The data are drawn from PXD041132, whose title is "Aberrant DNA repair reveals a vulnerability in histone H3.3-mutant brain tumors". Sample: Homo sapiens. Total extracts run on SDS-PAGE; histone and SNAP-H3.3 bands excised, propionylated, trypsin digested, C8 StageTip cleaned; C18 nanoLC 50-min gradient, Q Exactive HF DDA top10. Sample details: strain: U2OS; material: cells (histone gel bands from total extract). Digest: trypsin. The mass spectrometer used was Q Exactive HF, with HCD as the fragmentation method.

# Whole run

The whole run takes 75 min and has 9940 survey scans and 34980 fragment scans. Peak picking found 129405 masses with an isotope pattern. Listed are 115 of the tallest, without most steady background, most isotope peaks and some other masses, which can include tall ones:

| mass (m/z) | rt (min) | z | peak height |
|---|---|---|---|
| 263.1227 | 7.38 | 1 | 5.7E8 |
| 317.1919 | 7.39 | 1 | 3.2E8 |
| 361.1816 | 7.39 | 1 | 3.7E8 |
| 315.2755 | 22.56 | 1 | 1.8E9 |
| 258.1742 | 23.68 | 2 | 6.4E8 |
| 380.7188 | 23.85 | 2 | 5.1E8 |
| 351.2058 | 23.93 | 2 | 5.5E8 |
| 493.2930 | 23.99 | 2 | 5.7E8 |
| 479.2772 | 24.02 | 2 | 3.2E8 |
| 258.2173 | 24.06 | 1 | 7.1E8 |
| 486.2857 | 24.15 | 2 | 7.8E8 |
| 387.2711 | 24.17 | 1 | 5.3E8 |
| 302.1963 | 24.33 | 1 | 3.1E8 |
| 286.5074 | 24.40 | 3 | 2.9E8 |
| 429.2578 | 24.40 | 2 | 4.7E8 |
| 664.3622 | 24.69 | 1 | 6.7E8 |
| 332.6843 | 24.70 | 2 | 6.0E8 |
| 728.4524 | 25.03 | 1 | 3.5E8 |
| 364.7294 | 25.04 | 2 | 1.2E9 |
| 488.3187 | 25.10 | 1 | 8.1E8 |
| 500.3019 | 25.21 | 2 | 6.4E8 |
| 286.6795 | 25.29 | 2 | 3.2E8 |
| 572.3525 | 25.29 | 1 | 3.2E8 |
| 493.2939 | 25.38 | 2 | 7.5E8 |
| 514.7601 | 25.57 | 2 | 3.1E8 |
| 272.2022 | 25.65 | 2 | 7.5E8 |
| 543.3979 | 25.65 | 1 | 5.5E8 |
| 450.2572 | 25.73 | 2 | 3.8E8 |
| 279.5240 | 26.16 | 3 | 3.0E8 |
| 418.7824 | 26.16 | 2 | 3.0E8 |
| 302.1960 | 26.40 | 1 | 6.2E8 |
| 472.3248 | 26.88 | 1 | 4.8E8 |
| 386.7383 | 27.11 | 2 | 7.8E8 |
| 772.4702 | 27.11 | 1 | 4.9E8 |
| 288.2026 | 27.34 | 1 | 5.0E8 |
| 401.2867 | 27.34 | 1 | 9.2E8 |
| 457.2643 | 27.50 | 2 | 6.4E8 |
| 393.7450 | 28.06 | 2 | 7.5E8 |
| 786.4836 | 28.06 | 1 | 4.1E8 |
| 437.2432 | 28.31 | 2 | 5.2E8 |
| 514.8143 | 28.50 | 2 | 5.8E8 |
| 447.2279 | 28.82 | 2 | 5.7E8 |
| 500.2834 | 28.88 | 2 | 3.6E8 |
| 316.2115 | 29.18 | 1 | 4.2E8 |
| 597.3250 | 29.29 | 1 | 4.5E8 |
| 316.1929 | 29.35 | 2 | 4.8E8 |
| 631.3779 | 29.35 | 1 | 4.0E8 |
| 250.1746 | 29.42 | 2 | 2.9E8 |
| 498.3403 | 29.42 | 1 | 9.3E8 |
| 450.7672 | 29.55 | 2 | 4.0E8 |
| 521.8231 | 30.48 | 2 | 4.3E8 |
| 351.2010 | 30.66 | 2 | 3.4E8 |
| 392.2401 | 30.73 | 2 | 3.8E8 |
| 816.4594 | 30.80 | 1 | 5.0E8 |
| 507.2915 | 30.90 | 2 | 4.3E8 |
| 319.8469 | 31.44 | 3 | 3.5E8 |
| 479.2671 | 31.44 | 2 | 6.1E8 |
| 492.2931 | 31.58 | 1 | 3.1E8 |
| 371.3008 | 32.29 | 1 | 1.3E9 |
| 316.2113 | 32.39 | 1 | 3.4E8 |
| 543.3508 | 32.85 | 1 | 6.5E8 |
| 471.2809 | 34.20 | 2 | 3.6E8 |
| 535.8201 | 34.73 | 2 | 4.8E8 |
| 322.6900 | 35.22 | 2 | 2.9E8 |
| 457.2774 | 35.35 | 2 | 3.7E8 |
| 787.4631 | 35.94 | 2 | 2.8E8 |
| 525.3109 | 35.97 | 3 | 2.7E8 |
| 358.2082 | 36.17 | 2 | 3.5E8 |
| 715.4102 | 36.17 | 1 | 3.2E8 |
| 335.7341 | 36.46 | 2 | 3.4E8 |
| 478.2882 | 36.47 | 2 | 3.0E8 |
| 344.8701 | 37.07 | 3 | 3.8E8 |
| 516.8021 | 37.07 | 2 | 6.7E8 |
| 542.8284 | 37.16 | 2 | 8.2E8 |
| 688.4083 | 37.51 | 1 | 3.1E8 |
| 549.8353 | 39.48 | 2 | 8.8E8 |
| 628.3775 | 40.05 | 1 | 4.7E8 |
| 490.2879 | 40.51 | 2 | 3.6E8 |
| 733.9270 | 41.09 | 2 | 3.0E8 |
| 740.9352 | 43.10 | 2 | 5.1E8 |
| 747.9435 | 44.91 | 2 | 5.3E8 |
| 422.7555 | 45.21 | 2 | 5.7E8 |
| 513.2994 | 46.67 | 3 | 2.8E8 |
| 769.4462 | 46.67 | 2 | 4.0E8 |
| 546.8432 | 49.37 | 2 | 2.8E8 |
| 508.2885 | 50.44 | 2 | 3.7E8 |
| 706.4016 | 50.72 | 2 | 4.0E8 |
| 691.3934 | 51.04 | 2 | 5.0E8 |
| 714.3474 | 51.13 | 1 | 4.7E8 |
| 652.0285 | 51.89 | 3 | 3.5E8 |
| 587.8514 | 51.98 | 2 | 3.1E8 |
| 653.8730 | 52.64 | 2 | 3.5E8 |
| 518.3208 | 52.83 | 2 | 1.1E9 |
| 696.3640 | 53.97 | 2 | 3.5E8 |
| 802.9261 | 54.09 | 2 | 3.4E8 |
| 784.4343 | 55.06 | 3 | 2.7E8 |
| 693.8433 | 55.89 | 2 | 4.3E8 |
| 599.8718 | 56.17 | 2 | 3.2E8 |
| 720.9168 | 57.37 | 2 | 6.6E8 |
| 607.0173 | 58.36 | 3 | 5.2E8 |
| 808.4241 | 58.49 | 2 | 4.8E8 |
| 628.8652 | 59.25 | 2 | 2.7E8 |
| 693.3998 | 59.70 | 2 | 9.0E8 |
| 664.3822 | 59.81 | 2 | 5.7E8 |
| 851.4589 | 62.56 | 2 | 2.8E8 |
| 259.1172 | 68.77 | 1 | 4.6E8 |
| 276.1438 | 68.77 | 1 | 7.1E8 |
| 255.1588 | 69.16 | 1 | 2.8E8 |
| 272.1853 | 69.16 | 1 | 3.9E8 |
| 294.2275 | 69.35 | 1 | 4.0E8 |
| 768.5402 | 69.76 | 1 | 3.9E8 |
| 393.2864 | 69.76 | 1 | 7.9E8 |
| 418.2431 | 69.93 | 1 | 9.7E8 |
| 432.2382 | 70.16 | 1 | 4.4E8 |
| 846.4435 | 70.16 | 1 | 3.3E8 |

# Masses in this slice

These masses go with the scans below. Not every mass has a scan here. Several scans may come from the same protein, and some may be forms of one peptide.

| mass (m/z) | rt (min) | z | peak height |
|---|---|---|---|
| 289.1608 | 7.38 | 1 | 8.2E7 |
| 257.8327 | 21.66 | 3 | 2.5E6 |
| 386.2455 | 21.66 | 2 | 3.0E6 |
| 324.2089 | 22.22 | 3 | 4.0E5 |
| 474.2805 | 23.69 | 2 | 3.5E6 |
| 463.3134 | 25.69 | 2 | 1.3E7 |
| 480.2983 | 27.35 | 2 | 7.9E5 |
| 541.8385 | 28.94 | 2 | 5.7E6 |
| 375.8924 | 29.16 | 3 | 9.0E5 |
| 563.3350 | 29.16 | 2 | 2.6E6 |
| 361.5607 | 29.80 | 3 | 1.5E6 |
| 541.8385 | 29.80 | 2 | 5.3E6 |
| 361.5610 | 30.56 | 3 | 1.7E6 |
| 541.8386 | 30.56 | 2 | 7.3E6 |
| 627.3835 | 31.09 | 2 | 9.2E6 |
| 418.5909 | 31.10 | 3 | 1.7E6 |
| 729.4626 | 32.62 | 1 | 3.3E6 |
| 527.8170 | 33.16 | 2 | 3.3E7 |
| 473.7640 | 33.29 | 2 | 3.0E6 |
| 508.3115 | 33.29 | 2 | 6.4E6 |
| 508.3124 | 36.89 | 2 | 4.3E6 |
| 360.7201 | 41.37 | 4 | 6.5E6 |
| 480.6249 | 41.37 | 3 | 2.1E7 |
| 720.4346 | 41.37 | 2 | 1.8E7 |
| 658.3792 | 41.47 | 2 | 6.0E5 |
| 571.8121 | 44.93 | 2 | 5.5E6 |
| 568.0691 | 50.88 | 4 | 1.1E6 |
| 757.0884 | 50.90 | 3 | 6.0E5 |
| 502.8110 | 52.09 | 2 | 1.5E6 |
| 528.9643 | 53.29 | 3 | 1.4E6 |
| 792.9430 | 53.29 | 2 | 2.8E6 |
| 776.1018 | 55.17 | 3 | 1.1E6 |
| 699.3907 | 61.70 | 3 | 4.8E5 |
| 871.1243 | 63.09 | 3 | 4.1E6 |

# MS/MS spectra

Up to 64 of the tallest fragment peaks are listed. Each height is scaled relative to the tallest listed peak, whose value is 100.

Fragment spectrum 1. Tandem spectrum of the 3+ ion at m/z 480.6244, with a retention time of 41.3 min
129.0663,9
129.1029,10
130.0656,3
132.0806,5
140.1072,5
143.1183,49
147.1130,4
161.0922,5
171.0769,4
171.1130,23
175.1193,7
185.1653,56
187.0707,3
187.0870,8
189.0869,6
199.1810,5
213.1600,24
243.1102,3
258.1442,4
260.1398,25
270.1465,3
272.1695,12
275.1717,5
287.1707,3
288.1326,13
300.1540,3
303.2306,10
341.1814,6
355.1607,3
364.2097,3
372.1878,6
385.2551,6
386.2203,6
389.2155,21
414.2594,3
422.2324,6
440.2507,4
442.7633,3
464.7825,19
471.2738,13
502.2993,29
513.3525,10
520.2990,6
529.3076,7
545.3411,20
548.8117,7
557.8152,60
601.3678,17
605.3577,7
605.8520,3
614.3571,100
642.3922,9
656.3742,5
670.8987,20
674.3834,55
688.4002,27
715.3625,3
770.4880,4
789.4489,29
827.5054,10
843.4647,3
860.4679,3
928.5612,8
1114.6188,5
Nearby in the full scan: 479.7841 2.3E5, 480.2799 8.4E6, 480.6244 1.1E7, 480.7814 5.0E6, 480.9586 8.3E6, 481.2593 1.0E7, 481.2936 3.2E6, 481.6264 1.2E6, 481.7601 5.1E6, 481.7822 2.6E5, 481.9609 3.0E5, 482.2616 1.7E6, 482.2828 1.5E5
Shortlist:
#1 VLLGETGKEKLPR, confident, 99%
Protein: Small ribosomal subunit protein uS17 (RPS11, P62280)
Fragment assignments: 175.1193 y1, 185.1653 a2, 187.0707 int GE, 213.1600 b2, 258.1442 int KE, 272.1695 y2, 287.1707 int TGK, 300.1540 int LGE, 385.2551 y3, 414.2594 y7 2+, 464.7825 y8 2+, 513.3525 y4, 520.2990 y9-H2O 2+, 529.3076 y9 2+, 548.8117 y10-H2O 2+, 557.8152 y10 2+, 605.3577 y11-H2O 2+, 614.3571 y11 2+, 642.3922 y5, 670.8987 y12 2+, 770.4880 y6, 827.5054 y7, 928.5612 y8, 1114.6188 y10
Probable co-eluting peptide: GLTSVINQK/2 at m/z 480.28, with 147.1130 y1, 171.1130 b2, 275.1717 y2, 389.2155 y3, 502.2993 y4, 601.3678 y5, 688.4002 y6, 789.4489 y7

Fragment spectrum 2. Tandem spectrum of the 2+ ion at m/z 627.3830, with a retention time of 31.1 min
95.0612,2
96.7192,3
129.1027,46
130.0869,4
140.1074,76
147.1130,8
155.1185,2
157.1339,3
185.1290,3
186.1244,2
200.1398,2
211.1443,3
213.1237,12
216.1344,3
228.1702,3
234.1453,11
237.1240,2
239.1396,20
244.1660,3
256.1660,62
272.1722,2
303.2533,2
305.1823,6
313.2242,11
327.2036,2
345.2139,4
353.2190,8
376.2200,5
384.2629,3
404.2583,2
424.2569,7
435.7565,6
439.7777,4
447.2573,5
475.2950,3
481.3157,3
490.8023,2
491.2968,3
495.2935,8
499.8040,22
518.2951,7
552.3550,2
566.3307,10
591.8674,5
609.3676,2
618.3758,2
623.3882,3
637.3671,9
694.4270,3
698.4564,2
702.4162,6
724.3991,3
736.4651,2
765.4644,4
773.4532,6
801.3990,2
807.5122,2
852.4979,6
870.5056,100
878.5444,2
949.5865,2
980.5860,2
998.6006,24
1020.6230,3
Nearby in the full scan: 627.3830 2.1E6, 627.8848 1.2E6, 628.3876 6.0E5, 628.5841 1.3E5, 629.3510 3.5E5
Shortlist:
#1 AK(prop)KPAK(prop)AAAASK, fairly confident, 90%
Protein: Histone H1.1 (H1-1, Q02539)
Fragment assignments: 129.1027 y1-H2O, 130.0869 y1-NH3, 147.1130 y1, 216.1344 y2-H2O, 228.1702 a2, 234.1453 y2, 239.1396 b2-NH3, 256.1660 b2, 305.1823 y3, 313.2242 int K(prop)K, 327.2036 int AK(prop)A, 353.2190 int PAK(prop), 376.2200 y4, 384.2629 b3, 404.2583 b7 2+, 424.2569 int PAK(prop)A, 435.7565 y9 2+, 439.7777 b8 2+, 447.2573 y5, 475.2950 b9 2+, 481.3157 b4, 490.8023 y10-H2O 2+, 495.2935 int PAK(prop)AA, 499.8040 y10 2+, 518.2951 y6, 552.3550 b5, 566.3307 int PAK(prop)AAA, 591.8674 y11 2+, 618.3758 prec-H2O 2+, 702.4162 y7, 773.4532 y8, 807.5122 b7, 852.4979 y9-H2O, 870.5056 y9, 878.5444 b8, 949.5865 b9, 980.5860 y10-H2O, 998.6006 y10, 1020.6230 b10

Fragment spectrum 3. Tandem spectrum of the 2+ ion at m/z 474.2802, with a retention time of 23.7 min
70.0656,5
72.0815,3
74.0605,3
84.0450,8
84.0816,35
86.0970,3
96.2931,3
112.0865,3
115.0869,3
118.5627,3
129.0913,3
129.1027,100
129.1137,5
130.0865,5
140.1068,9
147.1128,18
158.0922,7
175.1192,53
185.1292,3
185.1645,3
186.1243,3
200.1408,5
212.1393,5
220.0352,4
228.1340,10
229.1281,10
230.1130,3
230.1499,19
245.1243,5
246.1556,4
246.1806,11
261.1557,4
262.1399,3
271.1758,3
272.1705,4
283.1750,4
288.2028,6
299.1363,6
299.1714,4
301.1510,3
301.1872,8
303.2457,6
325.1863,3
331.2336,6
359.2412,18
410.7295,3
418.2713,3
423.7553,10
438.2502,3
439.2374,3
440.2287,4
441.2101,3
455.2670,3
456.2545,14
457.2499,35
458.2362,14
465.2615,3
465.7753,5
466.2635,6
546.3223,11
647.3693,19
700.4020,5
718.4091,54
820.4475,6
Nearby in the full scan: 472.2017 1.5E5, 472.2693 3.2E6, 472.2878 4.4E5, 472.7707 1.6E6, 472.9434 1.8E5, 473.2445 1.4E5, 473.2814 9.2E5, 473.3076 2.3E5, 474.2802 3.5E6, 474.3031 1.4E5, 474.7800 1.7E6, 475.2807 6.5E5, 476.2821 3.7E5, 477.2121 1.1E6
Shortlist:
#1 TKATGASK(prop)K, fairly confident, 90%
Protein: Histone H1.1 (H1-1, Q02539)
Fragment assignments: 74.0605 a1, 84.0816 imm. K-NH3, 129.1027 y1-H2O, 130.0865 y1-NH3, 147.1128 y1, 212.1393 b2-H2O, 230.1130 int ATG, 230.1499 b2, 283.1750 b3-H2O, 301.1510 int ATGA, 301.1872 b3, 331.2336 y2, 423.7553 y8 2+, 546.3223 y5, 647.3693 y6, 700.4020 y7-H2O, 718.4091 y7

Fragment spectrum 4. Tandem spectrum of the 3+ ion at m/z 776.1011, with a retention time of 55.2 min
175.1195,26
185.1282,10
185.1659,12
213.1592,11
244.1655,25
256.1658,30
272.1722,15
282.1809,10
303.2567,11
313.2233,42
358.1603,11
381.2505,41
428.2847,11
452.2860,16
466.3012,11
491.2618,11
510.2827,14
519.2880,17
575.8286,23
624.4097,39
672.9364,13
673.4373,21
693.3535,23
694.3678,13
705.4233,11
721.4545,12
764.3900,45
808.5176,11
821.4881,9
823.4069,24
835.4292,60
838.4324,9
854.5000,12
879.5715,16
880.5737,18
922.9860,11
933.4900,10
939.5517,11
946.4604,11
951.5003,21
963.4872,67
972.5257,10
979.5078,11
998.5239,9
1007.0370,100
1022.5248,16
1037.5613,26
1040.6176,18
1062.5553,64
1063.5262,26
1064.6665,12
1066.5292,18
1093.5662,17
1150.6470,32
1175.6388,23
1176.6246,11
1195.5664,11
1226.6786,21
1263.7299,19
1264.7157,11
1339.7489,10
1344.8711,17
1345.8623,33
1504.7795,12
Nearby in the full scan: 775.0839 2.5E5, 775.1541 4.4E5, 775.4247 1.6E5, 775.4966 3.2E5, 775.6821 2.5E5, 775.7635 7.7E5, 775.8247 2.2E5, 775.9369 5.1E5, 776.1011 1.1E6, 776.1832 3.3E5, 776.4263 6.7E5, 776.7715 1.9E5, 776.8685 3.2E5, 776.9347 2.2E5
Shortlist:
#1 K(prop)KPAGPSVSELIVQAASSSKER with an M+1 precursor, leaning, 70%
#2 something else, doubtful, 30%
Protein: Histone H1.1 (H1-1, Q02539), if the peptide is right
Fragment assignments: 175.1195 y1, 185.1659 int IV-CO, 213.1592 int IV, 313.2233 b2, 510.2827 b10-H2O 2+, 519.2880 y4, 575.8286 b11 2+, 693.3535 y6, 764.3900 y7, 821.4881 b8, 835.4292 y8, 922.9860 y18 2+, 946.4604 y9-NH3, 963.4872 y9, 998.5239 y20-NH3 2+, 1007.0370 y20 2+, 1037.5613 b10, 1062.5553 y10, 1150.6470 b11, 1175.6388 y11, 1263.7299 b12

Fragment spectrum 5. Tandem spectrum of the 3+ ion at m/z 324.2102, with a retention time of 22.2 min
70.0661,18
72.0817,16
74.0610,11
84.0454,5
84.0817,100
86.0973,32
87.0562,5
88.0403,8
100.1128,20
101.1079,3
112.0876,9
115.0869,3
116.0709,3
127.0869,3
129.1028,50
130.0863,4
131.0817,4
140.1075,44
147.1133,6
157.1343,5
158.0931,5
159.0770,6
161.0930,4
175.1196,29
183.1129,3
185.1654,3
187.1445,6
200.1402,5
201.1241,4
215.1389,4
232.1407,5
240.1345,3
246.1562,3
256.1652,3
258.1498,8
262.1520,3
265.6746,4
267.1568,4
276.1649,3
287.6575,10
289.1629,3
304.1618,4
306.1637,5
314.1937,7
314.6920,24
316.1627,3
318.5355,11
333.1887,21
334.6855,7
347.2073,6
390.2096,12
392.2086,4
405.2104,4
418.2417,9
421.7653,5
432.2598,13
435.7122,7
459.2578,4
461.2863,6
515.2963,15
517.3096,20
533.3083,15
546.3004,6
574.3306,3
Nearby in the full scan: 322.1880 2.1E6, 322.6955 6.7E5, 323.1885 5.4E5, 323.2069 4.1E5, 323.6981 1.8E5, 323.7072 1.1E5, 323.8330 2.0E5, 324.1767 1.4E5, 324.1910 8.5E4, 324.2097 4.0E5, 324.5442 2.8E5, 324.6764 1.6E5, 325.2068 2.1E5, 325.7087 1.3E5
Shortlist:
#1 KAKKPAATR, confident, 99%
Protein: Histone H1.1 (H1-1, Q02539)
Fragment assignments: 70.0661 imm. P, 74.0610 imm. T, 84.0817 imm. K-NH3, 101.1079 a1, 112.0876 imm. R-NH3, 158.0931 y1-NH3, 175.1196 y1, 183.1129 b2-NH3, 200.1402 b2, 258.1498 y5 2+, 276.1649 y2, 318.5355 prec-NH3 3+, 347.2073 y3, 418.2417 y4, 421.7653 y8 2+, 515.2963 y5

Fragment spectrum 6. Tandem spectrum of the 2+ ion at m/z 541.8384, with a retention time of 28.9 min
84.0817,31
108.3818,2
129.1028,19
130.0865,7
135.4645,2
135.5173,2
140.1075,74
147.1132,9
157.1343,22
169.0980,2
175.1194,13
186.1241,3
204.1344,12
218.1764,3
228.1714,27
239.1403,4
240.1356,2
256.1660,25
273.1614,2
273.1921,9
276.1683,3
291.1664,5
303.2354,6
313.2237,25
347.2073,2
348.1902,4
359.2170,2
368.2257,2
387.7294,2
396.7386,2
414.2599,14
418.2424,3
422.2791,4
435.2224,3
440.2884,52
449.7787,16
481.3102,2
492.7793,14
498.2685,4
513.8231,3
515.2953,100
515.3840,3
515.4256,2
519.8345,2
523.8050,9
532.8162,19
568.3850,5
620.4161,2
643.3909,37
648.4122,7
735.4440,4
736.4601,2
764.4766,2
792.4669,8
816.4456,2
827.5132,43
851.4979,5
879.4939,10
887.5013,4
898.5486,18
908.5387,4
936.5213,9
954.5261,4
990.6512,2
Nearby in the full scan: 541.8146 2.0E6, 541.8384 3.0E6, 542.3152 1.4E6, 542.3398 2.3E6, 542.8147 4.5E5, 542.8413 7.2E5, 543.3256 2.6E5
Relative to scan 5, the neutral mass is about 112.05 Da heavier. The peaks in common include that scan's y1, y2, y3, y4 and y5.
Shortlist:
#1 K(prop)AK(prop)KPAATR, leaning, 75%
#2 (prop)-KAK(prop)KPAATR, doubtful, 15%
Protein: Histone H1.1 (H1-1, Q02539)
Fragment assignments, taking the likeliest candidate: 84.0817 imm. K-NH3, 157.1343 a1, 169.0980 int PA, 175.1194 y1, 228.1714 a2, 239.1403 b2-NH3, 240.1356 int PAA, 256.1660 b2, 276.1683 y2, 313.2237 int K(prop)K, 347.2073 y3, 414.2599 y7 2+, 418.2424 y4, 422.2791 b3-H2O, 440.2884 b3, 449.7787 y8 2+, 498.2685 y5-NH3, 515.2953 y5, 568.3850 b4, 643.3909 y6, 648.4122 b5-NH3, 827.5132 y7, 898.5486 y8

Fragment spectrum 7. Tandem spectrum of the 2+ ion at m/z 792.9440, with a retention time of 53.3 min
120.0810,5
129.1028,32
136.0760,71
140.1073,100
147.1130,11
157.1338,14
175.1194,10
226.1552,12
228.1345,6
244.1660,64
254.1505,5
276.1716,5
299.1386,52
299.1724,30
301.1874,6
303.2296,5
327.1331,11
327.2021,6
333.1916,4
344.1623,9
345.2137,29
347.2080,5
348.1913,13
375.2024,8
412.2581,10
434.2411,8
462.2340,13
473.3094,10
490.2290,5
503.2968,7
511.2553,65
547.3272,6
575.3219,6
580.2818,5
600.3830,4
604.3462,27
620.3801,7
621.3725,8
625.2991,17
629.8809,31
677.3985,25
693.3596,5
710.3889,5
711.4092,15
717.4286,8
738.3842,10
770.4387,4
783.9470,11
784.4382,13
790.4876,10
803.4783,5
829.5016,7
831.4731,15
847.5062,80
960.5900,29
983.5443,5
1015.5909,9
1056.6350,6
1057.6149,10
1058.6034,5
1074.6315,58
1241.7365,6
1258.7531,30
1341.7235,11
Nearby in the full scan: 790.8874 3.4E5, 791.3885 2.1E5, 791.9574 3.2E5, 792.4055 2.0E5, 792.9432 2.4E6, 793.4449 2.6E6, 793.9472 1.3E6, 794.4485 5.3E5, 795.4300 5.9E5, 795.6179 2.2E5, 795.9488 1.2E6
Shortlist:
#1 YYK(prop)NIGLGFKTPK, fairly confident, 90%
Protein: Small ribosomal subunit protein uS17 (RPS11, P62280)
Fragment assignments: 120.0810 imm. F, 129.1028 y1-H2O, 136.0760 imm. Y, 147.1130 y1, 226.1552 y2-H2O, 228.1345 int NI, 244.1660 y2, 276.1716 int FK, 299.1386 a2, 299.1724 int K(prop)N, 327.1331 b2, 327.2021 y3-H2O, 333.1916 int GFK, 345.2137 y3, 348.1913 int YK(prop), 375.2024 int GLGF, 412.2581 int K(prop)NI, 434.2411 int GFKT, 462.2340 int YK(prop)N, 473.3094 y4, 511.2553 b3, 575.3219 int YK(prop)NI, 620.3801 y5, 621.3725 y11-NH3 2+, 625.2991 b4, 629.8809 y11 2+, 677.3985 y6, 710.3889 a5, 711.4092 y12 2+, 738.3842 b5, 784.4382 prec-NH3 2+, 790.4876 y7, 829.5016 y8-H2O, 847.5062 y8, 960.5900 y9, 1057.6149 y10-NH3, 1074.6315 y10, 1241.7365 y11-NH3, 1258.7531 y11, 1341.7235 b11

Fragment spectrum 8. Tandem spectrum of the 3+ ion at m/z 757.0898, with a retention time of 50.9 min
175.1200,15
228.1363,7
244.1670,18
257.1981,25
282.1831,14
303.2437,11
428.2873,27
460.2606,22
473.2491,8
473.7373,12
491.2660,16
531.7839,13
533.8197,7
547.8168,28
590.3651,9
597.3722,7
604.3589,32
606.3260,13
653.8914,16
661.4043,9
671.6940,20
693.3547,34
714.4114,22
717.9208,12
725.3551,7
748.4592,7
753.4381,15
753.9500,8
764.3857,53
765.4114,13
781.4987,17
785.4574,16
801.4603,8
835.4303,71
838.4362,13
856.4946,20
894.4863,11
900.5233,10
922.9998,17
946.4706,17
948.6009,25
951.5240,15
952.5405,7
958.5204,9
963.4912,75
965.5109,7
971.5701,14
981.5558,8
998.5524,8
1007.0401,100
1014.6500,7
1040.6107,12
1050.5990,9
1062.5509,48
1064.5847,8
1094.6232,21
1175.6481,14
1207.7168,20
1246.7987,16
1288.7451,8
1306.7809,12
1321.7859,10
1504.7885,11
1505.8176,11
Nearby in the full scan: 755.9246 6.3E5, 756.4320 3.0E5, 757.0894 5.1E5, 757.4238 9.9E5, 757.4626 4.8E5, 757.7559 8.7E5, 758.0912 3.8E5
Shortlist:
#1 KKPAGPSVSELIVQAASSSKER, confident, 99%
Protein: Histone H1.1 (H1-1, Q02539)
Fragment assignments: 175.1200 y1, 228.1363 int VQ, 257.1981 b2, 473.2491 y9-H2O 2+, 473.7373 y9-NH3 2+, 491.2660 b10 2+, 531.7839 y10 2+, 547.8168 b11 2+, 604.3589 b12 2+, 606.3260 y5, 653.8914 b13 2+, 671.6940 y20 3+, 693.3547 y6, 717.9208 b14 2+, 753.4381 b15 2+, 764.3857 y7, 835.4303 y8, 894.4863 y17 2+, 922.9998 y18 2+, 946.4706 y9-NH3, 958.5204 y19 2+, 963.4912 y9, 981.5558 b10, 1007.0401 y20 2+, 1062.5509 y10, 1094.6232 b11, 1175.6481 y11, 1207.7168 b12, 1288.7451 y12, 1306.7809 b13, 1504.7885 y14

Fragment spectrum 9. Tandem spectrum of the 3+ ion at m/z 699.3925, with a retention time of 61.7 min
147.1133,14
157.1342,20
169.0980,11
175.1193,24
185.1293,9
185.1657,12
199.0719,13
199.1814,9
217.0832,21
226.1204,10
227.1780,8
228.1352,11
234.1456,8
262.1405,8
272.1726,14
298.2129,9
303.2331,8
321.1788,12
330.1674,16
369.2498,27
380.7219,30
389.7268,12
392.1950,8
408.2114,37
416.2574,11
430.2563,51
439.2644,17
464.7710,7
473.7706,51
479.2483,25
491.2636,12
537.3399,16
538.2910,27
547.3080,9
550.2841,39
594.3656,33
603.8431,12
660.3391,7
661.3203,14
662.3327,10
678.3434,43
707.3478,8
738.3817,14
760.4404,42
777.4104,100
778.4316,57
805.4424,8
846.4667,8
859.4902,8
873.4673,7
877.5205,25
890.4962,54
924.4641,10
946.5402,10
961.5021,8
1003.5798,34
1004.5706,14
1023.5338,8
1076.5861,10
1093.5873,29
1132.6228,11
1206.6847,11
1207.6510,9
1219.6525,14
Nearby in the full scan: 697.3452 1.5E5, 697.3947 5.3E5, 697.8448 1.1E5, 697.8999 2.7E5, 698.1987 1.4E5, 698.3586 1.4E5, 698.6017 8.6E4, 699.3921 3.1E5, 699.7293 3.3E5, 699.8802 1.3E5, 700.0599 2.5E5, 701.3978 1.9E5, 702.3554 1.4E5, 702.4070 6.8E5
Shortlist:
#1 (prop)-KK(prop)PAGPSVSELIVQAASSSK, fairly confident, 85%
#2 K(prop)K(prop)PAGPSVSELIVQAASSSK, doubtful, 5%
Protein: Histone H1.1 (H1-1, Q02539)
Fragment assignments, taking the likeliest candidate: 147.1133 y1, 157.1342 a1, 169.0980 int PA, 185.1293 b1, 199.0719 int SE-H2O, 199.1814 int LI-CO, 217.0832 int SE, 226.1204 int PAG, 227.1780 int LI, 228.1352 int VQ, 234.1456 y2, 321.1788 y3, 330.1674 int SEL, 369.2498 b2, 380.7219 b7-H2O 2+, 389.7268 b7 2+, 408.2114 y4, 430.2563 b8-H2O 2+, 439.2644 b8 2+, 473.7706 b9-H2O 2+, 479.2483 y5, 537.3399 b4, 538.2910 b10-H2O 2+, 547.3080 b10 2+, 550.2841 y6, 594.3656 b5, 603.8431 b11 2+, 660.3391 y7-H2O, 661.3203 y7-NH3, 678.3434 y7, 760.4404 b7-H2O, 777.4104 y8, 873.4673 y9-NH3, 877.5205 b8, 890.4962 y9, 946.5402 b9-H2O, 1003.5798 y10, 1093.5873 b10, 1132.6228 y11, 1206.6847 b11, 1219.6525 y12

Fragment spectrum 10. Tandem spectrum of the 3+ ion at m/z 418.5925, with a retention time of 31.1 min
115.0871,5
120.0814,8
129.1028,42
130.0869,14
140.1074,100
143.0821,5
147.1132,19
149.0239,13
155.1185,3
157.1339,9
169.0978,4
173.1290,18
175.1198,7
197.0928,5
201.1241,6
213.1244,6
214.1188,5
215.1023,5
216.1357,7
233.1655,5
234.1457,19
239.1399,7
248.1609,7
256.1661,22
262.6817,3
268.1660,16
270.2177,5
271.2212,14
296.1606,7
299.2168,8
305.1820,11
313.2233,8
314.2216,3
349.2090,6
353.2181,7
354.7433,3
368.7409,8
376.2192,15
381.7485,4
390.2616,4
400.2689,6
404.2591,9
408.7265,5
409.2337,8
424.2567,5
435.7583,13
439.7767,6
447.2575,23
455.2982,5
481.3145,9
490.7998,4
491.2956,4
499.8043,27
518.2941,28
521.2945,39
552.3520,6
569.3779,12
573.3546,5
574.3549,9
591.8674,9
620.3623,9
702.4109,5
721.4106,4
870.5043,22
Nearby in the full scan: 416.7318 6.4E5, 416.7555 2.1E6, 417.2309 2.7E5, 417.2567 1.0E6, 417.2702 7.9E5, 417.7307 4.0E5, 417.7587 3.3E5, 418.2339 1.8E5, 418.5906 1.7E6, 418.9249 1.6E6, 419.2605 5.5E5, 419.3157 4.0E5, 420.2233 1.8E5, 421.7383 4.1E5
Same neutral mass as scan 2, at another charge and at about the same time. Recurring here: that scan's y4, y5, y6, y7, y9, y9 2+, y10 2+ and y11 2+.
Shortlist:
#1 AK(prop)KPAK(prop)AAAASK, fairly confident, 90%
Protein: Histone H1.1 (H1-1, Q02539)
Fragment assignments: 115.0871 int AA-CO, 129.1028 y1-H2O, 130.0869 y1-NH3, 143.0821 int AA, 147.1132 y1, 169.0978 int PA, 214.1188 int AAA, 216.1357 y2-H2O, 234.1457 y2, 239.1399 b2-NH3, 256.1661 b2, 268.1660 b5-NH3 2+, 305.1820 y3, 313.2233 int K(prop)K, 353.2181 int PAK(prop), 368.7409 b6 2+, 376.2192 y4, 404.2591 b7 2+, 424.2567 int PAK(prop)A, 435.7583 y9 2+, 439.7767 b8 2+, 447.2575 y5, 481.3145 b4, 490.7998 y10-H2O 2+, 491.2956 y10-NH3 2+, 499.8043 y10 2+, 518.2941 y6, 552.3520 b5, 591.8674 y11 2+, 702.4109 y7, 870.5043 y9

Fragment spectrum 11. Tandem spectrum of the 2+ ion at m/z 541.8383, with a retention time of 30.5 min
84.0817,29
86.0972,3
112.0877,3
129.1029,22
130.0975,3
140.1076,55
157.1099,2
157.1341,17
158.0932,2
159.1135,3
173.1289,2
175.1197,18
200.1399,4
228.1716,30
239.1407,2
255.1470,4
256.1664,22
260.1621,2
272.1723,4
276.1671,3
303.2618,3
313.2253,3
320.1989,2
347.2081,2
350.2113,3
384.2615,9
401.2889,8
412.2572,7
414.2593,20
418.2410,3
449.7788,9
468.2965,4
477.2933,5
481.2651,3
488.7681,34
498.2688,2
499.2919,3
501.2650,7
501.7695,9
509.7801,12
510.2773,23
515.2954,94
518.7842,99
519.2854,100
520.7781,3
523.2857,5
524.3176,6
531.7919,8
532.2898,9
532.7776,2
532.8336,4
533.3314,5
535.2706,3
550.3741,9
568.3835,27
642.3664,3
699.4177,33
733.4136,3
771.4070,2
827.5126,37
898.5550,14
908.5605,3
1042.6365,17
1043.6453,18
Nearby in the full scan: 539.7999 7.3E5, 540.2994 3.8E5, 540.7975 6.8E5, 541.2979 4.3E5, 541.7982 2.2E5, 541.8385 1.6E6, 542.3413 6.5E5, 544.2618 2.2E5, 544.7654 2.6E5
Relative to scan 5, this peptide measures about 112.05 Da heavier. Shared peaks include that scan's y1, y2, y3, y4 and y5.
Shortlist:
#1 K(prop)AKK(prop)PAATR, fairly confident, 85%
#2 something else, doubtful, 15%
Protein: Histone H1.1 (H1-1, Q02539)
Fragment assignments: 84.0817 imm. K-NH3, 112.0877 imm. R-NH3, 157.1099 y1-H2O, 157.1341 a1, 158.0932 y1-NH3, 175.1197 y1, 200.1399 int AK, 228.1716 a2, 239.1407 b2-NH3, 256.1664 b2, 276.1671 y2, 313.2253 int KK(prop), 347.2081 y3, 350.2113 y6 2+, 384.2615 b3, 414.2593 y7 2+, 418.2410 y4, 449.7788 y8 2+, 498.2688 y5-NH3, 515.2954 y5, 532.8336 prec-H2O 2+, 533.3314 prec-NH3 2+, 550.3741 b4-H2O, 568.3835 b4, 699.4177 y6, 827.5126 y7, 898.5550 y8, 908.5605 b8

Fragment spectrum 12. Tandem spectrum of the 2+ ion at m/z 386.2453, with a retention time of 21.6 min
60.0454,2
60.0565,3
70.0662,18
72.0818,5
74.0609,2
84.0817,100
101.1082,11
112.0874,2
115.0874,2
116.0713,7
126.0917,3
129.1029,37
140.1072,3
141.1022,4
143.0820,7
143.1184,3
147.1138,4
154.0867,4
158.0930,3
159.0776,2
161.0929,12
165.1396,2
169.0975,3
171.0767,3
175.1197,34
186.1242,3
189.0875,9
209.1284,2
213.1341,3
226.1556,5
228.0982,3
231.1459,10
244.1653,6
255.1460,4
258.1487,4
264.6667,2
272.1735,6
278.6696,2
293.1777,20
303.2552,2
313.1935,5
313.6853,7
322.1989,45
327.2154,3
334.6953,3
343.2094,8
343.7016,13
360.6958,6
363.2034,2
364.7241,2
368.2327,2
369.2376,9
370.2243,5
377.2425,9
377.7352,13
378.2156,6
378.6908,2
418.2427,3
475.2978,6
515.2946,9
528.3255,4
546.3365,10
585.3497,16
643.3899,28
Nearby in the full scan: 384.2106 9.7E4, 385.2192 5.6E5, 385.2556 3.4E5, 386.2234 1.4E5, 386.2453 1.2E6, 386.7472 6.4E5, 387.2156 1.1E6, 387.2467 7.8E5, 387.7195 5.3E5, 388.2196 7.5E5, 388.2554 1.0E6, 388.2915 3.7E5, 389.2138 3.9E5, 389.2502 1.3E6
Shortlist:
#1 KPAATRK, fairly confident, 95%
Protein: Histone H1.1 (H1-1, Q02539) (or a close relative)
Fragment assignments: 70.0662 imm. P, 74.0609 imm. T, 84.0817 imm. K-NH3, 101.1082 a1, 112.0874 imm. R-NH3, 129.1029 y1-H2O, 147.1138 y1, 209.1284 b2-NH3, 226.1556 b2, 264.6667 y5-H2O 2+, 313.1935 b6 2+, 313.6853 y6-NH3 2+, 322.1989 y6 2+, 368.2327 b4, 377.2425 prec-H2O 2+, 377.7352 prec-NH3 2+, 475.2978 y4, 528.3255 y5-H2O, 546.3365 y5, 643.3899 y6

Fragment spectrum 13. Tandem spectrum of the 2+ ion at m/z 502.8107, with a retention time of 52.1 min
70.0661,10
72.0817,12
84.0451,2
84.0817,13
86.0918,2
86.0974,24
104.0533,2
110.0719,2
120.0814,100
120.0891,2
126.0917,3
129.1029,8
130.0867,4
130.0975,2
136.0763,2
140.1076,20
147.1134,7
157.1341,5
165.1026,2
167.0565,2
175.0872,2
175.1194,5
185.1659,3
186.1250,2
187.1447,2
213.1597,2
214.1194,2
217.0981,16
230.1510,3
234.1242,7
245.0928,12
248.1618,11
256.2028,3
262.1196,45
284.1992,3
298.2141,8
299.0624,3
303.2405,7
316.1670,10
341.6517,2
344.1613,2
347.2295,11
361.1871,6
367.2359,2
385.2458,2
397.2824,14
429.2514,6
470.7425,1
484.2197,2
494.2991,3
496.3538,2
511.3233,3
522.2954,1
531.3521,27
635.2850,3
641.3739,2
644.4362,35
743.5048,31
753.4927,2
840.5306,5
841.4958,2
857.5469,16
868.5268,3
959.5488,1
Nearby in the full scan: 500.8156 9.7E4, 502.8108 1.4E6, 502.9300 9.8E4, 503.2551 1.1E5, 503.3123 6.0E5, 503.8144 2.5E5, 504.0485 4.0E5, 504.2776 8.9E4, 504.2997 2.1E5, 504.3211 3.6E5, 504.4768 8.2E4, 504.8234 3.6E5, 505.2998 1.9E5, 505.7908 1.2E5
Shortlist:
#1 FNVLK(prop)VTK, fairly confident, 90%
Protein: Small ribosomal subunit protein uS17 (RPS11, P62280)
Fragment assignments: 72.0817 imm. V, 84.0817 imm. K-NH3, 86.0974 imm. L/I, 120.0814 imm. F, 129.1029 y1-H2O, 130.0867 y1-NH3, 147.1134 y1, 185.1659 int VL-CO, 186.1250 int NV-CO, 213.1597 int VL, 214.1194 int NV, 230.1510 y2-H2O, 234.1242 a2, 245.0928 b2-NH3, 248.1618 y2, 256.2028 int K(prop)V-CO, 262.1196 b2, 284.1992 int K(prop)V, 298.2141 int LK(prop), 344.1613 b3-NH3, 347.2295 y3, 361.1871 b3, 367.2359 int K(prop)VT-H2O, 385.2458 int K(prop)VT, 397.2824 int VLK(prop), 494.2991 prec-NH3 2+, 496.3538 int VLK(prop)V, 511.3233 int NVLK(prop), 531.3521 y4, 641.3739 b5-NH3, 644.4362 y5, 743.5048 y6, 857.5469 y7

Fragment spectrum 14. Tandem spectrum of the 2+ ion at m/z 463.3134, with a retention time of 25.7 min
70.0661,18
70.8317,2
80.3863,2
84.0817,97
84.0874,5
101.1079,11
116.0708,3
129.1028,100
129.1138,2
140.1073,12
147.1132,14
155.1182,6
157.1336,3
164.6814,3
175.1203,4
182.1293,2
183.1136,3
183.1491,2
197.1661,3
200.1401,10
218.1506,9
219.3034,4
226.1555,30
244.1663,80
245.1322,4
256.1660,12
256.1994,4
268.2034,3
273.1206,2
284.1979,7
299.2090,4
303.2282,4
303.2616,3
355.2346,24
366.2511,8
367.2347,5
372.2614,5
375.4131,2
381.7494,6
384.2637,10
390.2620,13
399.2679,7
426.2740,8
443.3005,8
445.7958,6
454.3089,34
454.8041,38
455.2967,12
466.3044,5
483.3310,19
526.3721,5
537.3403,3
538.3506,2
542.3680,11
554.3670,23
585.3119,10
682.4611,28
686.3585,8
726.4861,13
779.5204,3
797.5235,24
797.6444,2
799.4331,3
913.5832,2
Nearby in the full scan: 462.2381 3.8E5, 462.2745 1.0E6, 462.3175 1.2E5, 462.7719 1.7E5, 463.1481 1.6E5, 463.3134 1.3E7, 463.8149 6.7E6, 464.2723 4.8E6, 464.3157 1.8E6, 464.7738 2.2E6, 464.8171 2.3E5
Shortlist:
#1 KPKTVKPK, confident, 98%
Protein: Histone H1.1 (H1-1, Q02539)
Fragment assignments: 70.0661 imm. P, 84.0817 imm. K-NH3, 101.1079 a1, 129.1028 y1-H2O, 147.1132 y1, 226.1555 b2, 244.1663 y2, 355.2346 y3-NH3, 372.2614 y3, 381.7494 b7-NH3 2+, 390.2620 b7 2+, 399.2679 y7 2+, 426.2740 int PKTV, 454.3089 prec-H2O 2+, 454.8041 prec-NH3 2+, 455.2967 b4, 526.3721 a5, 537.3403 b5-NH3, 554.3670 b5, 682.4611 b6, 779.5204 b7, 797.5235 y7

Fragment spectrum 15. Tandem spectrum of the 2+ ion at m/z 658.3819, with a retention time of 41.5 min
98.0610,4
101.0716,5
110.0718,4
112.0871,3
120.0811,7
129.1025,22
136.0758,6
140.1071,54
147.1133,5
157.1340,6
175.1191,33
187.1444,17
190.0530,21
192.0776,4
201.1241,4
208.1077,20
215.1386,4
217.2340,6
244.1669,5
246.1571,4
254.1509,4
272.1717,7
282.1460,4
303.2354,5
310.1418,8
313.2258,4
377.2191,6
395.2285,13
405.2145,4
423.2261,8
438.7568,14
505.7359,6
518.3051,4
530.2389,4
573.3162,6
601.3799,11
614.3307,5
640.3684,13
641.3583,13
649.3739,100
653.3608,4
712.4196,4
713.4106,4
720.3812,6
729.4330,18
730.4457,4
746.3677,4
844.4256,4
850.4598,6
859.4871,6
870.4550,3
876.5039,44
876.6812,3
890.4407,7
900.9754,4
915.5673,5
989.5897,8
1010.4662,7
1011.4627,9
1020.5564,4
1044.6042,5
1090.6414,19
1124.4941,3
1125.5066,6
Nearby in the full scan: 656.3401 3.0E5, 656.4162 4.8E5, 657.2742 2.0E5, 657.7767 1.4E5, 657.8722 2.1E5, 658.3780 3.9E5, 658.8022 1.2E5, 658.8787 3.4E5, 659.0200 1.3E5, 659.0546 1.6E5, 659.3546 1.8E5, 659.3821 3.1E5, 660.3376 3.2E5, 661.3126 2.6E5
Shortlist:
#1 QPTIFQNKK(prop)R, tentative, 45%
#2 QPTIFQNK(prop)KR, tentative, 45%
Protein: Small ribosomal subunit protein uS17 (RPS11, P62280)
Fragment assignments, taking the likeliest candidate: 101.0716 a1, 112.0871 imm. R-NH3, 120.0811 imm. F, 175.1191 y1, 187.1444 int TI-CO, 208.1077 b2-H2O, 215.1386 int TI, 310.1418 b3-NH3, 313.2258 int KK(prop), 423.2261 b4-NH3, 438.7568 y6 2+, 601.3799 y4, 649.3739 prec-H2O 2+, 712.4196 y5-NH3, 729.4330 y5, 859.4871 y6-NH3, 876.5039 y6, 989.5897 y7, 1090.6414 y8

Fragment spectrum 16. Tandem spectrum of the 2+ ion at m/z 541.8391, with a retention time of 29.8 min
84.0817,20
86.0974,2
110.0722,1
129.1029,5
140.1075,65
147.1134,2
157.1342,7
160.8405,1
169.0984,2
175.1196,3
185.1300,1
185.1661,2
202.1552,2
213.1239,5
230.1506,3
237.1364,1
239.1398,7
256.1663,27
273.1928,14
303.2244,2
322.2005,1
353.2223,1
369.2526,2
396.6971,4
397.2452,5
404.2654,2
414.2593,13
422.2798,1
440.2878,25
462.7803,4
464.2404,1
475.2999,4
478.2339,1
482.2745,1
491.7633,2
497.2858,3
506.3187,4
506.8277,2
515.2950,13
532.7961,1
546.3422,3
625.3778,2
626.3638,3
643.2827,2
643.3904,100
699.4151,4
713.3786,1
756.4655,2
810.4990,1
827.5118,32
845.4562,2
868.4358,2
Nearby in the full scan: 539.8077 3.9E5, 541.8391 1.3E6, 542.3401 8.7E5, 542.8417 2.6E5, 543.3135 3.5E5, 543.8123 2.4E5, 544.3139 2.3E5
Against scan 12, the neutral mass is about 311.19 Da heavier. The peaks in common include that scan's y1, y4, y5, y6 and y6 2+.
Shortlist:
#1 AK(prop)K(prop)PAATRK, fairly confident, 90%
Protein: Histone H1.1 (H1-1, Q02539)
Fragment assignments: 84.0817 imm. K-NH3, 129.1029 y1-H2O, 147.1134 y1, 169.0984 int PA, 239.1398 b2-NH3, 256.1663 b2, 322.2005 y6 2+, 353.2223 int K(prop)PA, 369.2526 int K(prop)K(prop), 404.2654 y3, 414.2593 y7 2+, 422.2798 b3-H2O, 440.2878 b3, 475.2999 y4, 497.2858 int PAATR, 506.3187 y8 2+, 546.3422 y5, 625.3778 y6-H2O, 626.3638 y6-NH3, 643.3904 y6, 827.5118 y7

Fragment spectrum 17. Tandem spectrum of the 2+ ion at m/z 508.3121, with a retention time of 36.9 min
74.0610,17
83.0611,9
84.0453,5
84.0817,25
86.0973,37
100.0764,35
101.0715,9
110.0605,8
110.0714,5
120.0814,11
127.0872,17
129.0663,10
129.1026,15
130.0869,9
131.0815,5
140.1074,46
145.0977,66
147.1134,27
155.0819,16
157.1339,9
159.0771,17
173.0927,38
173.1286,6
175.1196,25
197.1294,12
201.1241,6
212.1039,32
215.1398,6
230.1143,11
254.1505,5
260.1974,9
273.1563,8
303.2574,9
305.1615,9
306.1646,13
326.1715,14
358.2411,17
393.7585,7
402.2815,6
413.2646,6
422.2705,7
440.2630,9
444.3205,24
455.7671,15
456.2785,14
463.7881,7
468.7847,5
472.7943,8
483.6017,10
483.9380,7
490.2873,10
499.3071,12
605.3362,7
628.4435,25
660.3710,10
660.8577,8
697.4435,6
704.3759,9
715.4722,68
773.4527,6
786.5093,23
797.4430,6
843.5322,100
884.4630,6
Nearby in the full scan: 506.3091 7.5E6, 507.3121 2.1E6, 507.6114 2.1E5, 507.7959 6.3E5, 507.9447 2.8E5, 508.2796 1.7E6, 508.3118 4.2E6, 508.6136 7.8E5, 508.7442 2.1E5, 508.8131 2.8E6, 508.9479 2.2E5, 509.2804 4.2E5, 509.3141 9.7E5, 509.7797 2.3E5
Shortlist:
#1 ATGASK(prop)K(prop)LK, fairly confident, 90%
Protein: Histone H1.1 (H1-1, Q02539)
Fragment assignments: 74.0610 imm. T, 84.0817 imm. K-NH3, 86.0973 imm. L/I, 101.0715 int GA-CO, 129.0663 int GA, 129.1026 y1-H2O, 130.0869 y1-NH3, 131.0815 int TG-CO, 145.0977 a2, 147.1134 y1, 155.0819 b2-H2O, 159.0771 int TG, 173.0927 b2, 212.1039 b3-H2O, 230.1143 b3, 260.1974 y2, 358.2411 y5 2+, 393.7585 y6 2+, 413.2646 y7-H2O 2+, 422.2705 y7 2+, 444.3205 y3, 463.7881 y8-H2O 2+, 472.7943 y8 2+, 499.3071 prec-H2O 2+, 628.4435 y4, 715.4722 y5, 786.5093 y6, 843.5322 y7

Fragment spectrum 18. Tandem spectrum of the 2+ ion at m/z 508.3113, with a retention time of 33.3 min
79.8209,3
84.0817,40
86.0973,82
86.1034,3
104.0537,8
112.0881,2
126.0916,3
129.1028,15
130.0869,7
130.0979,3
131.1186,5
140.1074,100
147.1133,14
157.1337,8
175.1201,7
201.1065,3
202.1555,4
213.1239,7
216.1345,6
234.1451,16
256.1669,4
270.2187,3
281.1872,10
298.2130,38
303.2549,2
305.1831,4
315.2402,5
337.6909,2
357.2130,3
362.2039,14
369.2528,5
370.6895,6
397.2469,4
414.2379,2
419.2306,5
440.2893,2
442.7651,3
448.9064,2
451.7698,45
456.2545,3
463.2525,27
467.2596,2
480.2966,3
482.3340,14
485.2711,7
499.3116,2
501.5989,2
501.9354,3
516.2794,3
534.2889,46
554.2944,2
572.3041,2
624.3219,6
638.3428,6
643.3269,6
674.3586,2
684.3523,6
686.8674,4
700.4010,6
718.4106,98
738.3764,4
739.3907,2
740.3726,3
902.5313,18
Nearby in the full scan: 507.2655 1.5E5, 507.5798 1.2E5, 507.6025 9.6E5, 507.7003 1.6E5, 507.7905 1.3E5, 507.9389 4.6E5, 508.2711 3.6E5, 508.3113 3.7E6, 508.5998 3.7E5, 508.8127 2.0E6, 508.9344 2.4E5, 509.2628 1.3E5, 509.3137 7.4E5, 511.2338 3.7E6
Shortlist:
#1 LK(prop)K(prop)ATGASK, fairly confident, 90%
Protein: Histone H1.1 (H1-1, Q02539)
Fragment assignments: 84.0817 imm. K-NH3, 86.0973 imm. L/I, 129.1028 y1-H2O, 130.0869 y1-NH3, 147.1133 y1, 216.1345 y2-H2O, 234.1451 y2, 256.1669 int K(prop)A, 270.2187 a2, 281.1872 b2-NH3, 298.2130 b2, 305.1831 y3, 357.2130 int K(prop)AT, 362.2039 y4, 369.2528 int K(prop)K(prop), 414.2379 int K(prop)ATG, 440.2893 int K(prop)K(prop)A, 442.7651 y8-H2O 2+, 451.7698 y8 2+, 463.2525 y5, 482.3340 b3, 499.3116 prec-H2O 2+, 516.2794 y6-H2O, 534.2889 y6, 700.4010 y7-H2O, 718.4106 y7, 902.5313 y8

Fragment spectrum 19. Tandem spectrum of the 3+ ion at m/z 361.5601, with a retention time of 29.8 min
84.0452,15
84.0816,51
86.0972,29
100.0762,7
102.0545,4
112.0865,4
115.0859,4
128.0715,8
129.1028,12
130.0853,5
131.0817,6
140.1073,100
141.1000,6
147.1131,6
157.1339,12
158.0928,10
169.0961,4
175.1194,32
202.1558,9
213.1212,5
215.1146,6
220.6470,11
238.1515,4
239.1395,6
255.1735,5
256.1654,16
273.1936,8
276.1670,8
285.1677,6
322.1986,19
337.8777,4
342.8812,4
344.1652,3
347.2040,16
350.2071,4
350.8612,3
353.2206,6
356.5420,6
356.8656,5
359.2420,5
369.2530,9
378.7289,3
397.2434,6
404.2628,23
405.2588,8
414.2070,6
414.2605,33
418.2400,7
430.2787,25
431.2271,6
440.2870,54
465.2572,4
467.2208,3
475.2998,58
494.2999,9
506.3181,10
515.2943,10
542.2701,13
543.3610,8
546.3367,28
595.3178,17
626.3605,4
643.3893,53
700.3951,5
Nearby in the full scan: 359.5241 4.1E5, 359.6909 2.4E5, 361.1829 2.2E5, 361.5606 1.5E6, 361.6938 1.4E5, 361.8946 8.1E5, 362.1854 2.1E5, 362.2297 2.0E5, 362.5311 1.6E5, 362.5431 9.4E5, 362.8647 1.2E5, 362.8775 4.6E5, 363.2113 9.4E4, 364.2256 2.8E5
Same neutral mass as scan 16, in a different charge state and at about the same time. Shared peaks include scan 16's y1, y3, y4, y5, y6, y6 2+, y7 2+ and y8 2+.
Shortlist:
#1 AK(prop)K(prop)PAATRK, fairly confident, 90%
Protein: Histone H1.1 (H1-1, Q02539)
Fragment assignments: 84.0816 imm. K-NH3, 112.0865 imm. R-NH3, 129.1028 y1-H2O, 130.0853 y1-NH3, 147.1131 y1, 220.6470 b3 2+, 238.1515 y4 2+, 239.1395 b2-NH3, 256.1654 b2, 322.1986 y6 2+, 353.2206 int K(prop)PA, 404.2628 y3, 414.2605 y7 2+, 440.2870 b3, 475.2998 y4, 506.3181 y8 2+, 546.3367 y5, 626.3605 y6-NH3, 643.3893 y6

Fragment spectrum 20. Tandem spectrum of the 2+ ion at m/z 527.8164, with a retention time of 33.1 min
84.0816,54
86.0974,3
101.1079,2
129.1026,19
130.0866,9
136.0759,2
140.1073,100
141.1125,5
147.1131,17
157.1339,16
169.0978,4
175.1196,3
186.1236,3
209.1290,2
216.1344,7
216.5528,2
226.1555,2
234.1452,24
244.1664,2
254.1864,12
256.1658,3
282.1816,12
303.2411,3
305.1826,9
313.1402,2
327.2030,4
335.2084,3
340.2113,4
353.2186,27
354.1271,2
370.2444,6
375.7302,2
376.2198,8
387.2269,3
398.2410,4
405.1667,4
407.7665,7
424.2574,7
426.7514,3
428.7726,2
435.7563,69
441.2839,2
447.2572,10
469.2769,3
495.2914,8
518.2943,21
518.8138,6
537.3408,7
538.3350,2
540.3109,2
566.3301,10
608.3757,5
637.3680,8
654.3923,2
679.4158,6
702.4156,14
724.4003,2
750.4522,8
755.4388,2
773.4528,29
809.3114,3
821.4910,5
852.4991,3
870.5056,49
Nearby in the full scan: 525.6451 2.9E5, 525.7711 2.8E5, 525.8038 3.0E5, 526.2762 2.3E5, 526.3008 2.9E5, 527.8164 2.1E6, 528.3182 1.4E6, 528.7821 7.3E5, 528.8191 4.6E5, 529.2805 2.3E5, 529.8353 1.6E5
Compared with scan 2, this peptide measures about 199.13 Da lighter. Recurring here: scan 2's y3, y4, y5, y6, y7, y8, y9 and y9 2+. Shifted by that mass, divided by the ion's charge: that scan's b4 to 282.1816 (b2 here), b5 to 353.2186 (b3 here), b7 to 608.3757 (b5 here), b8 to 679.4158 (b6 here), b8 2+ to 340.2113 (b6 2+ here).
Shortlist:
#1 (prop)-KPAK(prop)AAAASK, leaning, 65%
#2 K(prop)PAK(prop)AAAASK, doubtful, 25%
Protein: Histone H1.1 (H1-1, Q02539)
Fragment assignments, taking the likeliest candidate: 84.0816 imm. K-NH3, 101.1079 imm. K, 129.1026 y1-H2O, 130.0866 y1-NH3, 147.1131 y1, 157.1339 a1, 169.0978 int PA, 216.1344 y2-H2O, 234.1452 y2, 254.1864 a2, 256.1658 int AK(prop), 282.1816 b2, 305.1826 y3, 327.2030 int AK(prop)A, 335.2084 b3-H2O, 340.2113 b6 2+, 353.2186 b3, 375.7302 b7 2+, 376.2198 y4, 387.2269 y8 2+, 398.2410 int AK(prop)AA, 424.2574 int PAK(prop)A, 426.7514 y9-H2O 2+, 435.7563 y9 2+, 447.2572 y5, 495.2914 int PAK(prop)AA, 518.2943 y6, 518.8138 prec-H2O 2+, 537.3408 b4, 566.3301 int PAK(prop)AAA, 608.3757 b5, 679.4158 b6, 702.4156 y7, 750.4522 b7, 755.4388 y8-H2O, 773.4528 y8, 821.4910 b8, 852.4991 y9-H2O, 870.5056 y9

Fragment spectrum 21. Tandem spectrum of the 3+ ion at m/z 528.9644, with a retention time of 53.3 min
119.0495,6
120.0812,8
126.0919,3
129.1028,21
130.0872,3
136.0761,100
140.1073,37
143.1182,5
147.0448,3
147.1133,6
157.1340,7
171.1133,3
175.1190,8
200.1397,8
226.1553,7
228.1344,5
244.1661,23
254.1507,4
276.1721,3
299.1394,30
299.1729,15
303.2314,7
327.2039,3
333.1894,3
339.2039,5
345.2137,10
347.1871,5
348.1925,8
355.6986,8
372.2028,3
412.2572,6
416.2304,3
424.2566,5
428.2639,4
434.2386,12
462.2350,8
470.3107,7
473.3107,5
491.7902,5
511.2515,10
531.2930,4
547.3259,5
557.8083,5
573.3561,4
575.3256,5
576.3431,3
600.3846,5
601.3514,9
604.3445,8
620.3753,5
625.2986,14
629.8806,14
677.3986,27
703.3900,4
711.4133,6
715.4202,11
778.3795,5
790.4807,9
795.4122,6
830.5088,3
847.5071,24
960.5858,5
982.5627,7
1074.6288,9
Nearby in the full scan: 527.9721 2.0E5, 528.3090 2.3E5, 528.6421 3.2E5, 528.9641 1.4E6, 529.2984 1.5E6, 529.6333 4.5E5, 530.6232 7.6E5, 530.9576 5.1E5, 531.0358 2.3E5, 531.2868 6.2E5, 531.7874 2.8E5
Same neutral mass as scan 7, at another charge and at about the same time. Shared peaks include that scan's y5, y6, y7, y8, y9, y10, y11 2+ and y12 2+.
Shortlist:
#1 YYK(prop)NIGLGFKTPK, fairly confident, 90%
Protein: Small ribosomal subunit protein uS17 (RPS11, P62280)
Fragment assignments: 120.0812 imm. F, 129.1028 y1-H2O, 130.0872 y1-NH3, 136.0761 imm. Y, 143.1182 int IG-CO, 147.1133 y1, 171.1133 int IG, 200.1397 int NI-CO, 226.1553 y2-H2O, 228.1344 int NI, 244.1661 y2, 276.1721 int FK, 299.1394 a2, 299.1729 int K(prop)N, 327.2039 y3-H2O, 339.2039 y6 2+, 345.2137 y3, 348.1925 int YK(prop), 412.2572 int K(prop)NI, 424.2566 y8 2+, 434.2386 int GFKT, 462.2350 int YK(prop)N, 473.3107 y4, 511.2515 b3, 620.3753 y5, 625.2986 b4, 629.8806 y11 2+, 677.3986 y6, 711.4133 y12 2+, 778.3795 b6-NH3, 790.4807 y7, 795.4122 b6, 847.5071 y8, 960.5858 y9, 1074.6288 y10

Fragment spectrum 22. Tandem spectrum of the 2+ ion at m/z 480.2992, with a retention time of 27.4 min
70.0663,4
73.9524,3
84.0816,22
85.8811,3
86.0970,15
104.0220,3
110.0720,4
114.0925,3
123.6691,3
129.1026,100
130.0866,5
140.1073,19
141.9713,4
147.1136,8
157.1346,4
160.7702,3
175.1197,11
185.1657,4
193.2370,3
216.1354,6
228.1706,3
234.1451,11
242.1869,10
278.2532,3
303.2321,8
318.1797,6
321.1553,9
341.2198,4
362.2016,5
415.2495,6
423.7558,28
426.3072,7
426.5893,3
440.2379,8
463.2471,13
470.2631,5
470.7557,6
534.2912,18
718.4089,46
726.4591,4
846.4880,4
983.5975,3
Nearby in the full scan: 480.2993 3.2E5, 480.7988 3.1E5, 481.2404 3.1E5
Compared with scan 18, the neutral mass is about 56.02 Da lighter. Recurring here: scan 18's y1, y2, y4, y5, y6 and y7. Moved by the same mass, divided by the ion's charge: that scan's b2 to 242.1869, b3 to 426.3072, y8 to 846.4880, y8 2+ to 423.7558.
Shortlist:
#1 LKK(prop)ATGASK, fairly confident, 90%
Protein: Histone H1.1 (H1-1, Q02539)
Fragment assignments: 84.0816 imm. K-NH3, 86.0970 imm. L/I, 129.1026 y1-H2O, 130.0866 y1-NH3, 147.1136 y1, 216.1354 y2-H2O, 234.1451 y2, 242.1869 b2, 362.2016 y4, 415.2495 y8-NH3 2+, 423.7558 y8 2+, 426.3072 b3, 463.2471 y5, 534.2912 y6, 718.4089 y7, 726.4591 b7, 846.4880 y8

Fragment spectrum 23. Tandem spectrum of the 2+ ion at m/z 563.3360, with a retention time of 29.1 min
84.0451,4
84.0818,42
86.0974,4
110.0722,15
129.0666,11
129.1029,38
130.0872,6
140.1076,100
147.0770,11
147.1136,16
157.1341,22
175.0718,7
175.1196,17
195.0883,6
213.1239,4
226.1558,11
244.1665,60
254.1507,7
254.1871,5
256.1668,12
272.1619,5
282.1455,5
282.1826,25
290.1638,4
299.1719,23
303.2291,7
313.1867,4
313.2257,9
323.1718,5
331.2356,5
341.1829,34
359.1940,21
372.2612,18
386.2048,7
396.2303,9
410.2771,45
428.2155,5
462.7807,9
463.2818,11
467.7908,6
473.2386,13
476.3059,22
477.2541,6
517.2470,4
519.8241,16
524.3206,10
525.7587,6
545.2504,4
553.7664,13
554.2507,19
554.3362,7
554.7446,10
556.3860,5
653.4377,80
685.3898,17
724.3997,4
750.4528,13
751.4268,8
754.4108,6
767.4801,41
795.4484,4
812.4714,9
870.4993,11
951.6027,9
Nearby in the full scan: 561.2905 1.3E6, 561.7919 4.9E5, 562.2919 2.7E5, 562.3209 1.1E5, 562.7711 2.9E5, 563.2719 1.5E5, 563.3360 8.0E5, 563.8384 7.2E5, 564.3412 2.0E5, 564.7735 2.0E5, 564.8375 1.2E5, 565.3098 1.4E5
Shortlist:
#1 SSK(prop)NPK(prop)KPK, fairly confident, 90%
Protein: Histone H1.1 (H1-1, Q02539)
Fragment assignments: 84.0818 imm. K-NH3, 129.1029 y1-H2O, 130.0872 y1-NH3, 147.0770 a2, 147.1136 y1, 175.0718 b2, 226.1558 y2-H2O, 244.1665 y2, 341.1829 b3-H2O, 359.1940 b3, 372.2612 y3, 386.2048 int SK(prop)N, 410.2771 int PK(prop)K, 467.7908 y7-NH3 2+, 473.2386 b4, 476.3059 y7 2+, 519.8241 y8 2+, 524.3206 int NPK(prop)K, 554.3362 prec-H2O 2+, 556.3860 y4, 653.4377 y5, 750.4528 y6-NH3, 754.4108 b6, 767.4801 y6, 951.6027 y7

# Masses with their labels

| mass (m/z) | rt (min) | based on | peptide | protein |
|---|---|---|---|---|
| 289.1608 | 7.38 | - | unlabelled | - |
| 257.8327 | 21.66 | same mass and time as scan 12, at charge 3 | KPAATRK | H1-1 (or a close relative) |
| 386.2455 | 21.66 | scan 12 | KPAATRK | H1-1 (or a close relative) |
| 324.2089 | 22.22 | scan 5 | KAKKPAATR | H1-1 |
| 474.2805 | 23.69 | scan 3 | TKATGASK(prop)K | H1-1 |
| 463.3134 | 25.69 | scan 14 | KPKTVKPK | H1-1 |
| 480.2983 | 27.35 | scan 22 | LKK(prop)ATGASK | H1-1 |
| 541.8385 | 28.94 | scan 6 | K(prop)AK(prop)KPAATR (site uncertain) | H1-1 |
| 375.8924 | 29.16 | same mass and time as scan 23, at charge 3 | SSK(prop)NPK(prop)KPK | H1-1 |
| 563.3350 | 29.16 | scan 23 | SSK(prop)NPK(prop)KPK | H1-1 |
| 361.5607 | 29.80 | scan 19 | AK(prop)K(prop)PAATRK | H1-1 |
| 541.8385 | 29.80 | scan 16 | AK(prop)K(prop)PAATRK | H1-1 |
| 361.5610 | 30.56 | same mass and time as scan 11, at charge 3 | K(prop)AKK(prop)PAATR | H1-1 |
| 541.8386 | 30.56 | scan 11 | K(prop)AKK(prop)PAATR | H1-1 |
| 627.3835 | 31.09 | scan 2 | AK(prop)KPAK(prop)AAAASK | H1-1 |
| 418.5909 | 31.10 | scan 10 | AK(prop)KPAK(prop)AAAASK | H1-1 |
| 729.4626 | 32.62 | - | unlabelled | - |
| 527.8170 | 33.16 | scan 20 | (prop)-KPAK(prop)AAAASK (site uncertain) | H1-1 |
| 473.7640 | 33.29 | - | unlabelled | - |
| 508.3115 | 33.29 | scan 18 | LK(prop)K(prop)ATGASK | H1-1 |
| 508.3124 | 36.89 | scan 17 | ATGASK(prop)K(prop)LK | H1-1 |
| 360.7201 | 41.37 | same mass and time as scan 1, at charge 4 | VLLGETGKEKLPR | RPS11 |
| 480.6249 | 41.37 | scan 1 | VLLGETGKEKLPR | RPS11 |
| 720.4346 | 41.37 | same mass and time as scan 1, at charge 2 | VLLGETGKEKLPR | RPS11 |
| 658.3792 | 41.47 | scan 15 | QPTIFQNKK(prop)R (site uncertain) | RPS11 |
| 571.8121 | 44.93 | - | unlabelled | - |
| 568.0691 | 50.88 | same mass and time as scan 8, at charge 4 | KKPAGPSVSELIVQAASSSKER | H1-1 |
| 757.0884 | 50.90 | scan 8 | KKPAGPSVSELIVQAASSSKER | H1-1 |
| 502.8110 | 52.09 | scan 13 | FNVLK(prop)VTK | RPS11 |
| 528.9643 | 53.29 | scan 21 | YYK(prop)NIGLGFKTPK | RPS11 |
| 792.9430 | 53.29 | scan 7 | YYK(prop)NIGLGFKTPK | RPS11 |
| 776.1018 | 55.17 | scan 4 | K(prop)KPAGPSVSELIVQAASSSKER with an M+1 precursor (uncertain) | H1-1, if the peptide is right |
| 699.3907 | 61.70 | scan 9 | (prop)-KK(prop)PAGPSVSELIVQAASSSK (site uncertain) | H1-1 |
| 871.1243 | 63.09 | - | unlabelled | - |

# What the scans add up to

- Scans 1, 7, 13, 15 and 21: 4 peptides of Small ribosomal subunit protein uS17 (RPS11, P62280). These scans cover residues 13-48 and 140-147 of its 158 residues.
- Scans 2, 3, 5, 6, 8, 9, 10, 11, 12, 14, 16, 17, 18, 19, 20, 22 and 23: 12 peptides of Histone H1.1 (H1-1, Q02539). These scans cover residues 24-57, 130-147 and 155-178 of its 215 residues. 1 of the peptides could also come from a close relative. Scan 4 may belong here too.